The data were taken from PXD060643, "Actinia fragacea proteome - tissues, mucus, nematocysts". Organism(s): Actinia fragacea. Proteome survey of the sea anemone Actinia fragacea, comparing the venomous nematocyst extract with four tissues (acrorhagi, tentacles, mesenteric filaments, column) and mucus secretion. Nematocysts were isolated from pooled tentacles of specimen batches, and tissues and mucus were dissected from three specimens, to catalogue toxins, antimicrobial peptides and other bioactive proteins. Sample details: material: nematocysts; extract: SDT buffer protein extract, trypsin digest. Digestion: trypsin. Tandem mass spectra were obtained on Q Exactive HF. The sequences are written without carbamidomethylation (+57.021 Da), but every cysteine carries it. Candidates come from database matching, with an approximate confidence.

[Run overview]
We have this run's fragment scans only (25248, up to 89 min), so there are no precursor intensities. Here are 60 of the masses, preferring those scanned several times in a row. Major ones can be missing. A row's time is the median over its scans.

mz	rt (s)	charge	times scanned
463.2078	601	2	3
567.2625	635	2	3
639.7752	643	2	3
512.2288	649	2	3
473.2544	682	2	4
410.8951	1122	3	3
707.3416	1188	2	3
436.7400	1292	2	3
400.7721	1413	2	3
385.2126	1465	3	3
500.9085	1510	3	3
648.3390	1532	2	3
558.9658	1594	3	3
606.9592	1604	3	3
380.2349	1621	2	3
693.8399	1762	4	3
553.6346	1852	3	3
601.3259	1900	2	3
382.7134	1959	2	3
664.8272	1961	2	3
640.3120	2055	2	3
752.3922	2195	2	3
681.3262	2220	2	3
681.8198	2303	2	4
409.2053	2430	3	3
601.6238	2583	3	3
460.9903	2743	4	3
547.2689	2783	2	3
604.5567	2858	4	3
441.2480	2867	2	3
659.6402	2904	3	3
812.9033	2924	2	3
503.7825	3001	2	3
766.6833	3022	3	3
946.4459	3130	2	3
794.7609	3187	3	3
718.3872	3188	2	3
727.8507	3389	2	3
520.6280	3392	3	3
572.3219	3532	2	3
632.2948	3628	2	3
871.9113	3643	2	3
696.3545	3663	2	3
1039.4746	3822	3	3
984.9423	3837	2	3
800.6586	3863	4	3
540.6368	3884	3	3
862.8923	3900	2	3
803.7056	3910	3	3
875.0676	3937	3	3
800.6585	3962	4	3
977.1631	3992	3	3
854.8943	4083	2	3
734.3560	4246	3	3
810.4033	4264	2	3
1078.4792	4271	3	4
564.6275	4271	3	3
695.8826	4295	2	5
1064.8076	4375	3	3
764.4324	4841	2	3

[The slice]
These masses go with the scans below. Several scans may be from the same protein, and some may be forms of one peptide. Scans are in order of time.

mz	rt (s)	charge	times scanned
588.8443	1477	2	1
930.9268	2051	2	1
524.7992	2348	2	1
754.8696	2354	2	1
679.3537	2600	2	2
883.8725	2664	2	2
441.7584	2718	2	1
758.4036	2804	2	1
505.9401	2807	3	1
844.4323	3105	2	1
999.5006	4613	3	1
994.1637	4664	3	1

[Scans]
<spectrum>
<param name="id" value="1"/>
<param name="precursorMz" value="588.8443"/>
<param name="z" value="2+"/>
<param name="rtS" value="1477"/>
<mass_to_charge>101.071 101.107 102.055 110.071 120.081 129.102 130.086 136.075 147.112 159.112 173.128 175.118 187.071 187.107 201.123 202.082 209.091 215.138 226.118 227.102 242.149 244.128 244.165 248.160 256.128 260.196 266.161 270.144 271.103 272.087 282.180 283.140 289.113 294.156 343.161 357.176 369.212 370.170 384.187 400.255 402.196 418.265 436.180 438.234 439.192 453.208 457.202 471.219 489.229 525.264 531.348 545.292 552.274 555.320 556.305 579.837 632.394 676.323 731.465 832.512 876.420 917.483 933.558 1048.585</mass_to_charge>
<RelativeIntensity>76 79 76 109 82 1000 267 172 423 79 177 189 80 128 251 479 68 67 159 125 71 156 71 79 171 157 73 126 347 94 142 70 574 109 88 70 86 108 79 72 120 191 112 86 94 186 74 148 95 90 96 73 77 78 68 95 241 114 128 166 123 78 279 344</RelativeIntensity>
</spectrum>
Candidates: {"KDTTVTIGTLK": "confident, 99%"}
Protein: Melanotransferrin-like (LOC116303713, A0A6P8IS45, Actinia tenebrosa)
Labelled peaks: 101.11 a1; 129.10 y1-18; 130.09 y1-17; 147.11 y1; 226.12 b2-18; 227.10 b2-17; 244.13 b2; 260.20 y2; 400.26 y4-18; 418.27 y4; 531.35 y5; 545.29 b5; 579.84 precursor-18(2+); 632.39 y6; 731.47 y7; 832.51 y8; 917.48 b9; 933.56 y9; 1048.59 y10

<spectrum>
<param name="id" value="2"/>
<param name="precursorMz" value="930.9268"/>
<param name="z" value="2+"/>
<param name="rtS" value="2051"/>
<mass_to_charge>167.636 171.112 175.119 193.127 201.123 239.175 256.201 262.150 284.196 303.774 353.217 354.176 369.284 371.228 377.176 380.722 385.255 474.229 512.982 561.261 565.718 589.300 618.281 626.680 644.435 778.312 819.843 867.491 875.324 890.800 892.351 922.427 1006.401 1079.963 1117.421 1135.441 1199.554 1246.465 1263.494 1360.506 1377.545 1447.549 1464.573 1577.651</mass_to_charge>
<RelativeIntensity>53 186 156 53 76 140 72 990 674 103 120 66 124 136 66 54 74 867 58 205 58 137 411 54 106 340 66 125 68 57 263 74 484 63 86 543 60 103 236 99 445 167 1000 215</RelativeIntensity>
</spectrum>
Candidates: {"IGILSNQENNCGSPDSR": "confident, 99%"}
Protein: Uncharacterized protein LOC116301896 (LOC116301896, A0A6P8IJG4, Actinia tenebrosa)
Labelled peaks: 171.11 b2; 175.12 y1; 201.12 int(LS); 256.20 a3; 262.15 y2; 284.20 b3; 371.23 int(GILS); 377.18 y3; 474.23 y4; 561.26 y5; 618.28 y6; 778.31 y7; 875.32 y8-17; 892.35 y8; 1006.40 y9; 1117.42 y10-18; 1135.44 y10; 1246.47 y11-17; 1263.49 y11; 1360.51 y12-17; 1377.55 y12; 1447.55 y13-17; 1464.57 y13; 1577.65 y14

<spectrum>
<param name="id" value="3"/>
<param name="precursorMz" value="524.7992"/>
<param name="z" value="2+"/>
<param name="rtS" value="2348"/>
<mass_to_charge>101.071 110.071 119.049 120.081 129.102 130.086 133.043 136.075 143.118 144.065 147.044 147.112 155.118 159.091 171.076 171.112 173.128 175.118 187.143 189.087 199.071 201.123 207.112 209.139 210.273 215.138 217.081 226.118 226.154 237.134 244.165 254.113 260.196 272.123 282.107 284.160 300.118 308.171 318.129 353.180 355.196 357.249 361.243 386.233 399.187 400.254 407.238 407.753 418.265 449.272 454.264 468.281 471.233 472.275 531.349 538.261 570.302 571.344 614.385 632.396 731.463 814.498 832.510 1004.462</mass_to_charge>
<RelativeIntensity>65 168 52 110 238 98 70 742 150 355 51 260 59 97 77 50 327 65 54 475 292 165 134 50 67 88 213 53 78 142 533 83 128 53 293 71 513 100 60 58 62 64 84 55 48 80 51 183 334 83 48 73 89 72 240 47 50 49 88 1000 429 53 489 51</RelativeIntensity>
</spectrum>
Compared with scan 1, this peptide measures about 128.09 Da lighter. The peaks in common include scan 1's y1, y2, y4, y5, y6, y7 and y8.
Candidates: {"DTTVTIGTLK": "confident, 99%"}
Protein: Melanotransferrin-like (LOC116303713, A0A6P8IS45, Actinia tenebrosa)
Labelled peaks: 129.10 y1-18; 130.09 y1-17; 143.12 int(IG-28); 147.11 y1; 171.11 int(IG); 173.13 int(TV-28); 187.14 int(TI-28); 189.09 a2; 199.07 b2-18; 201.12 int(TV); 215.14 int(TI); 217.08 b2; 260.20 y2; 300.12 b3-18; 318.13 b3; 361.24 y3; 399.19 b4-18; 400.25 y4-18; 407.75 y8-18(2+); 418.27 y4; 531.35 y5; 614.39 y6-18; 632.40 y6; 731.46 y7; 814.50 y8-18; 832.51 y8
Another precursor seems to contribute: YAVHVTCGDVDIPK, 3+, precursor 525.26. Ions: 244.17 y2; 357.25 y3; 471.23 b4; 472.28 y4; 570.30 b5; 571.34 y5; 1004.46 y9

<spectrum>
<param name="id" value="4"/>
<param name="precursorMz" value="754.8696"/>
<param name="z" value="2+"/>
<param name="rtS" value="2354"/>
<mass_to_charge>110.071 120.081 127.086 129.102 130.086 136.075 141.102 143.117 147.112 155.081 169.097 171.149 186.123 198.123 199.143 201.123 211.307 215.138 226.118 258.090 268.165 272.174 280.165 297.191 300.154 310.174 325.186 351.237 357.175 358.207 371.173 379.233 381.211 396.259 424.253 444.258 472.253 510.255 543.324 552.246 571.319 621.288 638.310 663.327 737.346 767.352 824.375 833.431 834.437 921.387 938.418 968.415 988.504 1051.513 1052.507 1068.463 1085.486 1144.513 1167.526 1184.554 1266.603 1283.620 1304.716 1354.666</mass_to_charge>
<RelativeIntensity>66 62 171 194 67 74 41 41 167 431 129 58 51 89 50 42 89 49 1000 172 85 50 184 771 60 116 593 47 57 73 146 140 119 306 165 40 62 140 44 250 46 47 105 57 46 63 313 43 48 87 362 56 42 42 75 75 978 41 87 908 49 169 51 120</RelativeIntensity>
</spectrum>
Candidates: {"GPAVVFNGEQEAYK": "confident, 99%"}
Protein: dihydroxy-acid dehydratase (LOC116304635, A0A6P8IVZ7, Actinia tenebrosa)
Labelled peaks: 120.08 imm(F); 127.09 a2; 129.10 y1-18; 130.09 y1-17; 136.08 imm(Y); 141.10 int(PA-28); 147.11 y1; 155.08 b2; 169.10 int(PA); 171.15 int(VV-28); 198.12 a3; 199.14 int(VV); 226.12 b3; 268.17 int(PAV); 297.19 a4; 310.17 y2; 325.19 b4; 381.21 y3; 396.26 a5; 424.25 b5; 510.26 y4; 543.32 a6; 571.32 b6; 621.29 y5-17; 638.31 y5; 767.35 y6; 824.38 y7; 921.39 y8-17; 938.42 y8; 1068.46 y9-17; 1085.49 y9; 1167.53 y10-17; 1184.55 y10; 1266.60 y11-17; 1283.62 y11; 1354.67 y12

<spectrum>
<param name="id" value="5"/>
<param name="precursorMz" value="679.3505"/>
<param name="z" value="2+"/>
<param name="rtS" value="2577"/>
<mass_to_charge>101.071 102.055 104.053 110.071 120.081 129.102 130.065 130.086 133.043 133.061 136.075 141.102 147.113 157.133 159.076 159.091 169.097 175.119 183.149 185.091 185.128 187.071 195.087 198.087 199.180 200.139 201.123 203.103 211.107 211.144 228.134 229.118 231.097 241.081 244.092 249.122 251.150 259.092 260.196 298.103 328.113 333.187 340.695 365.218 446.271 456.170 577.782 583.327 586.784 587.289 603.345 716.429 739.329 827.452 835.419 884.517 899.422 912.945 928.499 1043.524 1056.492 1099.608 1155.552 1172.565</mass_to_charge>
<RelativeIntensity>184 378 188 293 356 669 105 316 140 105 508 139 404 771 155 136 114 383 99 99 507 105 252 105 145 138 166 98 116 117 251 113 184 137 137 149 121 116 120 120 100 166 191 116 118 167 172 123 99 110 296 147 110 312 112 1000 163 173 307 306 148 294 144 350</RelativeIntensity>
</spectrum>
Candidates: {"EEGGTPAIVESIR": "fairly confident, 90%"}
Protein: Uncharacterized protein LOC116306820 (LOC116306820, A0A6P8IZ55, Actinia tenebrosa)
Labelled peaks: 102.06 a1; 175.12 y1; 231.10 a2; 241.08 b2-18; 244.09 int(EGG); 259.09 b2; 298.10 b3-18; 456.17 b5-18; 603.35 y5; 716.43 y6; 884.52 y8; 1099.61 y11

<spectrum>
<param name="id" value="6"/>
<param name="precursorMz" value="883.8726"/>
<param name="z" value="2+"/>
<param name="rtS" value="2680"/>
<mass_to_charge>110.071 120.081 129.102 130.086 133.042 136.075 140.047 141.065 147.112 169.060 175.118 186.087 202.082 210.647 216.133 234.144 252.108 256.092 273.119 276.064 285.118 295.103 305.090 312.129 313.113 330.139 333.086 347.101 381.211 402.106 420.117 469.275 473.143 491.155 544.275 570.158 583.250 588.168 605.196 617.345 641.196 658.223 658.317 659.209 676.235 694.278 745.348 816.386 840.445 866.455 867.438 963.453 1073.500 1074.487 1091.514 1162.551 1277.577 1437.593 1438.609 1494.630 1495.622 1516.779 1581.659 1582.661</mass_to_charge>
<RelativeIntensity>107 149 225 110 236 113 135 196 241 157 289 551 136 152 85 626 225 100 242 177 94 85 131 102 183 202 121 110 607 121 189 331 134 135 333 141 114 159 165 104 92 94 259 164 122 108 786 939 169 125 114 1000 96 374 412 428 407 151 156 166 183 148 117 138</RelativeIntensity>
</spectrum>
Candidates: {"ANSGCDAQFASNYFSK": "confident, 99%"}
Protein: Melanotransferrin-like (LOC116303713, A0A6P8IS45, Actinia tenebrosa)
Labelled peaks: 120.08 imm(F); 129.10 y1-18; 130.09 y1-17; 133.04 imm(C(cam)); 136.08 imm(Y); 147.11 y1; 169.06 b2-17; 186.09 b2; 202.08 int(NS); 216.13 y2-18; 234.14 y2; 256.09 b3-17; 273.12 b3; 276.06 int(CD); 305.09 int(SGC); 312.13 b4-18; 313.11 b4-17; 330.14 b4; 333.09 int(GCD); 347.10 int(CDA); 381.21 y3; 420.12 int(SGCD); 473.14 b5-17; 544.28 y4; 588.17 b6-17; 605.20 b6; 658.22 b7-18; 658.32 y5; 659.21 b7-17; 676.24 b7; 745.35 y6; 816.39 y7; 963.45 y8; 1073.50 y9-18; 1074.49 y9-17; 1091.51 y9; 1162.55 y10; 1277.58 y11; 1437.59 y12; 1494.63 y13; 1495.62 y13 M+1; 1581.66 y14; 1582.66 y14 M+1

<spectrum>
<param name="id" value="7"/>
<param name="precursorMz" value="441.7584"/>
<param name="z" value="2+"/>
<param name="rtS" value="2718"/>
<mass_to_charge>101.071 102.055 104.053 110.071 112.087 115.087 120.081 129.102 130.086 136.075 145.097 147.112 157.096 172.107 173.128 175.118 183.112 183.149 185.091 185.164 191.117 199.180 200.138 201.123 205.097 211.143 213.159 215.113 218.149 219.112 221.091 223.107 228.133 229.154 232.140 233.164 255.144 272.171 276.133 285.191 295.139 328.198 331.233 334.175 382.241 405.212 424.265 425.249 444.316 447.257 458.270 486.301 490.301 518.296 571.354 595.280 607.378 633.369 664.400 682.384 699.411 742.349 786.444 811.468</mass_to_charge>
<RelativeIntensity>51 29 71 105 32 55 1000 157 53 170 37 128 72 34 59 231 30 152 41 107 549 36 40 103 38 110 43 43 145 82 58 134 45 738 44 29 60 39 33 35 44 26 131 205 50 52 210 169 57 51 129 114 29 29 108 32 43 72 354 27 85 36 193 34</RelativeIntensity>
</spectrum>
Candidates: {"AFGYILAK": "confident, 99%"}
Protein: Uncharacterized protein LOC116301896 (LOC116301896, A0A6P8IJG4, Actinia tenebrosa)
Labelled peaks: 120.08 imm(F); 129.10 y1-18; 130.09 y1-17; 136.08 imm(Y); 147.11 y1; 191.12 a2; 200.14 y2-18; 201.12 y2-17; 218.15 y2; 219.11 b2; 276.13 b3; 331.23 y3; 334.18 int(GYI); 444.32 y4; 447.26 int(GYIL); 607.38 y5; 664.40 y6; 811.47 y7

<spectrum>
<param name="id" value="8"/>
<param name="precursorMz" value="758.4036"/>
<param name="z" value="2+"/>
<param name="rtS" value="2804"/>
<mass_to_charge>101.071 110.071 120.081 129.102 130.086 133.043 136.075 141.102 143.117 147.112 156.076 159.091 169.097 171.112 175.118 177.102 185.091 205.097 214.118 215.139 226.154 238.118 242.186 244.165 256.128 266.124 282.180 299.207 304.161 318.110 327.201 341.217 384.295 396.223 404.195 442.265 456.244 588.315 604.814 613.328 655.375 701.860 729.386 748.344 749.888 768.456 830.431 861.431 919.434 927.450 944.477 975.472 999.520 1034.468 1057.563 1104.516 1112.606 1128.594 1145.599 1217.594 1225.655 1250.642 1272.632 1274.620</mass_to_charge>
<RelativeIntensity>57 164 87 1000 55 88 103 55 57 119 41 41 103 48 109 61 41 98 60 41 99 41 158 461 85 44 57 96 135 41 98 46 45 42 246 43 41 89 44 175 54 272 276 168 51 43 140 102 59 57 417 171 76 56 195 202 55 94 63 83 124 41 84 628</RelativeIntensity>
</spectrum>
Candidates: {"LKGLENLCALCPK": "confident, 99%"}
Protein: Melanotransferrin-like (LOC116303713, A0A6P8IS45, Actinia tenebrosa)
Labelled peaks: 129.10 y1-18; 130.09 y1-17; 133.04 imm(C(cam)); 143.12 int(GL-28); 147.11 y1; 171.11 int(GL); 226.15 y2-18; 242.19 b2; 244.17 y2; 282.18 b3-17; 299.21 b3; 404.20 y3; 588.32 y5; 655.38 b6; 701.86 y12(2+); 748.34 y6; 749.89 precursor-17(2+); 768.46 b7; 861.43 y7; 975.47 y8; 999.52 b9; 1104.52 y9; 1112.61 b10; 1217.59 y10; 1272.63 b11; 1274.62 y11
Another precursor seems to contribute: GFSPAINTPDQITR, 2+, precursor 758.89. Ions: 175.12 y1; 205.10 b2; 729.39 y6; 830.43 y7; 944.48 y8; 1057.56 y9; 1128.59 y10; 1225.66 y11

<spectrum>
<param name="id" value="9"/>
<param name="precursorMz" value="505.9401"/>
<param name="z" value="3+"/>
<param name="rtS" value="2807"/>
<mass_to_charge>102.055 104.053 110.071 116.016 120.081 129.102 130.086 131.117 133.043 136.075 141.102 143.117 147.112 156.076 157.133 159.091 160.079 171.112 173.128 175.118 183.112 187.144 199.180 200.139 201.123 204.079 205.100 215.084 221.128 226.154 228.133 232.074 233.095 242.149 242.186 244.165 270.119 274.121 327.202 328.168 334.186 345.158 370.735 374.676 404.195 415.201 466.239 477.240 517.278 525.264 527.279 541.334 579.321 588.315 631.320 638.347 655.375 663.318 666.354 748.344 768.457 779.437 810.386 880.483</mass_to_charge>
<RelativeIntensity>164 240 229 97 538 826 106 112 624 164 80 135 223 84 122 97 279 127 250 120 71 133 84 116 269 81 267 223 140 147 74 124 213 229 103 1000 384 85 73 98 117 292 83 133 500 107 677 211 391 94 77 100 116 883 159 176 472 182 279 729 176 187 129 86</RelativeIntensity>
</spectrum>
The same neutral mass as scan 8, in a different charge state and at about the same time. The peaks in common include that scan's b2, b6, b7, y1, y2, y3, y5 and y6.
Candidates: {"LKGLENLCALCPK": "confident, 99%"}
Protein: Melanotransferrin-like (LOC116303713, A0A6P8IS45, Actinia tenebrosa)
Labelled peaks: 102.06 imm(E); 129.10 y1-18; 130.09 y1-17; 133.04 imm(C(cam)); 141.10 b3-18(2+); 147.11 y1; 226.15 y2-18; 242.19 b2; 244.17 y2; 345.16 int(LCA); 374.68 y6(2+); 404.20 y3; 517.28 y4; 541.33 b5; 588.32 y5; 638.35 b6-17; 655.38 b6; 748.34 y6; 768.46 b7

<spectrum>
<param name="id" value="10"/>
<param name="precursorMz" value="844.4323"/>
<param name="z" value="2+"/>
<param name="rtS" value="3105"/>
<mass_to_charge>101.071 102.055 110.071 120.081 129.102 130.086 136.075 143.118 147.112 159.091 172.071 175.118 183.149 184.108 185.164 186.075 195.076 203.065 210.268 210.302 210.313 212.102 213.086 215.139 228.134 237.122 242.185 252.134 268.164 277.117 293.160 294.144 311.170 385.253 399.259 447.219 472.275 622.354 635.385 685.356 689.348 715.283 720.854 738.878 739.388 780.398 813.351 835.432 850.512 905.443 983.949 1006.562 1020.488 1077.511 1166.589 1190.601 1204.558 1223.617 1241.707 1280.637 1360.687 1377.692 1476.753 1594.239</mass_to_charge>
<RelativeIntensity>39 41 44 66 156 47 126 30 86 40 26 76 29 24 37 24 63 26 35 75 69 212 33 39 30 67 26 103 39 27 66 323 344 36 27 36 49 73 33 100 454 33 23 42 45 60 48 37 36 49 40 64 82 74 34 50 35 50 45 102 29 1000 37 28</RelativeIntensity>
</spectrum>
Candidates: {"NPVPGGCGGGTVLFVTR": "confident, 99%"}
Protein: Uncharacterized protein LOC116306820 (LOC116306820, A0A6P8IZ55, Actinia tenebrosa)
Labelled peaks: 120.08 imm(F); 172.07 int(GGG); 175.12 y1; 184.11 a2; 195.08 b2-17; 212.10 b2; 293.16 b3-18; 294.14 b3-17; 311.17 b3; 635.39 y5; 689.35 y14(2+); 738.88 y15(2+); 835.43 precursor-18(2+); 1006.56 y10; 1166.59 y11; 1223.62 y12; 1280.64 y13; 1377.69 y14; 1476.75 y15
Another precursor seems to contribute: ATIIVLGPGDEPPPPSK, 2+, precursor 844.46. Ions: 147.11 y1; 399.26 b4; 622.35 y6; 1077.51 y11; 1190.60 y12

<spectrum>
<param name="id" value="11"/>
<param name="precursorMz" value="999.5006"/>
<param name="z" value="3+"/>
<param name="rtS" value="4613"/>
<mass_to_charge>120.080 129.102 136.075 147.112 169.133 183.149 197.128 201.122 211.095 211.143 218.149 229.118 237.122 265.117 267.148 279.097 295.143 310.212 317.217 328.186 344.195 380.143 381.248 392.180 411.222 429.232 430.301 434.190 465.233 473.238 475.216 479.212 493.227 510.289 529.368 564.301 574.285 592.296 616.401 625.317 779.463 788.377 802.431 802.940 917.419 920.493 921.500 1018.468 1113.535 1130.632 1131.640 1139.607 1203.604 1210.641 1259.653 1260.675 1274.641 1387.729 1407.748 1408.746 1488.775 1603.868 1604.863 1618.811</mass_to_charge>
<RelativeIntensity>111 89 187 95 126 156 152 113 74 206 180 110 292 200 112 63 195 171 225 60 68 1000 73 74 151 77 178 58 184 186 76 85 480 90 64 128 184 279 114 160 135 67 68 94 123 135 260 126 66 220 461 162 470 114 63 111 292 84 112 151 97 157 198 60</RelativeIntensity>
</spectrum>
Candidates: {"TYDLVPIVAEDYETLAGM(+15.99)GYYSVIVAK": "confident, 99%"}
Protein: Melanotransferrin-like (LOC116303713, A0A6P8IS45, Actinia tenebrosa)
Labelled peaks: 129.10 y1-18; 136.08 imm(Y); 147.11 y1; 169.13 int(VP-28); 183.15 int(PI-28); 197.13 int(VP); 201.12 y2-17; 211.14 int(PI); 218.15 y2; 229.12 int(DL); 237.12 a2; 265.12 b2; 279.10 int(YD); 310.21 int(LVP); 317.22 y3; 328.19 int(DLV); 380.14 b3; 381.25 int(PIVA); 392.18 int(YDL); 430.30 y4; 465.23 a4; 475.22 b4-18; 493.23 b4; 510.29 int(PIVAE); 529.37 y5; 564.30 a5; 574.29 b5-18; 592.30 b5; 616.40 y6; 625.32 int(PIVAED); 779.46 y7; 802.43 b7; 1139.61 y11-64; 1203.60 y11; 1210.64 y12-64; 1274.64 y12; 1387.73 y13; 1488.78 y14

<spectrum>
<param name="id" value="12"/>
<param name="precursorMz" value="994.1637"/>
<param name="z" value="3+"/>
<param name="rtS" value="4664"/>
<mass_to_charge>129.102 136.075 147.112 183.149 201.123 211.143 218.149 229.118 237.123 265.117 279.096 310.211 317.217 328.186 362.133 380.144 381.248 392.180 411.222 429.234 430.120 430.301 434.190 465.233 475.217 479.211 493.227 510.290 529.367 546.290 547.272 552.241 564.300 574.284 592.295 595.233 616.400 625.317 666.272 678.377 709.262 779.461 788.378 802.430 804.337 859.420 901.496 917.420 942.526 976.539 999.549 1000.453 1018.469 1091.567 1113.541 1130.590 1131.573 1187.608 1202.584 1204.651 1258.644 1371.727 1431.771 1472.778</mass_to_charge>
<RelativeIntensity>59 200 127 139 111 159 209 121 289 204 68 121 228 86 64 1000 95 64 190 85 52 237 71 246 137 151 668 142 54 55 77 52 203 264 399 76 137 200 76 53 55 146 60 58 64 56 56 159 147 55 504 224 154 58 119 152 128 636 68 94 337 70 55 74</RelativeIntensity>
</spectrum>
Relative to scan 11, the neutral mass is about 16.01 Da lighter. Recurring here: scan 11's b7, y1, y2, y3, y4, y5, y6 and y7. Shifted by that mass: that scan's y11 to 1187.61, y12 to 1258.64, y13 to 1371.73, y14 to 1472.78.
Candidates: {"TYDLVPIVAEDYETLAGMGYYSVIVAK": "confident, 99%"}
Protein: Melanotransferrin-like (LOC116303713, A0A6P8IS45, Actinia tenebrosa)
Labelled peaks: 129.10 y1-18; 136.08 imm(Y); 147.11 y1; 183.15 int(PI-28); 201.12 y2-17; 211.14 int(PI); 218.15 y2; 229.12 int(DL); 237.12 a2; 265.12 b2; 279.10 int(YD); 310.21 int(LVP); 317.22 y3; 328.19 int(DLV); 362.13 b3-18; 380.14 b3; 381.25 int(PIVA); 392.18 int(YDL); 430.30 y4; 465.23 a4; 475.22 b4-18; 493.23 b4; 510.29 int(PIVAE); 529.37 y5; 564.30 a5; 574.28 b5-18; 592.30 b5; 616.40 y6; 625.32 int(PIVAED); 779.46 y7; 802.43 b7; 901.50 b8; 942.53 y8; 999.55 y9; 1130.59 y10; 1187.61 y11; 1258.64 y12; 1371.73 y13; 1472.78 y14

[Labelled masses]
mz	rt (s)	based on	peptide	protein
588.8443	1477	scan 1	KDTTVTIGTLK	Melanotransferrin-like (A0A6P8IS45)
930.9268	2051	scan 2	IGILSNQENNCGSPDSR	Uncharacterized protein LOC116301896 (A0A6P8IJG4)
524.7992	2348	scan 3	DTTVTIGTLK	Melanotransferrin-like (A0A6P8IS45)
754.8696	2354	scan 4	GPAVVFNGEQEAYK	dihydroxy-acid dehydratase (A0A6P8IVZ7)
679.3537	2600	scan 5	EEGGTPAIVESIR	Uncharacterized protein LOC116306820 (A0A6P8IZ55)
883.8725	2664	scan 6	ANSGCDAQFASNYFSK	Melanotransferrin-like (A0A6P8IS45)
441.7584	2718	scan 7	AFGYILAK	Uncharacterized protein LOC116301896 (A0A6P8IJG4)
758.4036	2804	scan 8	LKGLENLCALCPK	Melanotransferrin-like (A0A6P8IS45)
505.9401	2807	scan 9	LKGLENLCALCPK	Melanotransferrin-like (A0A6P8IS45)
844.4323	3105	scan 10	NPVPGGCGGGTVLFVTR	Uncharacterized protein LOC116306820 (A0A6P8IZ55)
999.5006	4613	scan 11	TYDLVPIVAEDYETLAGM(+15.99)GYYSVIVAK	Melanotransferrin-like (A0A6P8IS45)
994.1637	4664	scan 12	TYDLVPIVAEDYETLAGMGYYSVIVAK	Melanotransferrin-like (A0A6P8IS45)

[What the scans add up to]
- Scans 1, 3, 6, 8, 9, 11 and 12: 5 peptides of Melanotransferrin-like (LOC116303713, A0A6P8IS45, Actinia tenebrosa). These scans cover residues 93-130, 161-176 and 185-197 of its 395 residues.
- Scans 2 and 7: 2 peptides of Uncharacterized protein LOC116301896 (LOC116301896, A0A6P8IJG4, Actinia tenebrosa). These scans cover residues 251-267 and 304-311 of its 311 residues.
- Scans 5 and 10: 2 peptides of Uncharacterized protein LOC116306820 (LOC116306820, A0A6P8IZ55, Actinia tenebrosa). These scans cover residues 293-309 and 322-334 of its 735 residues.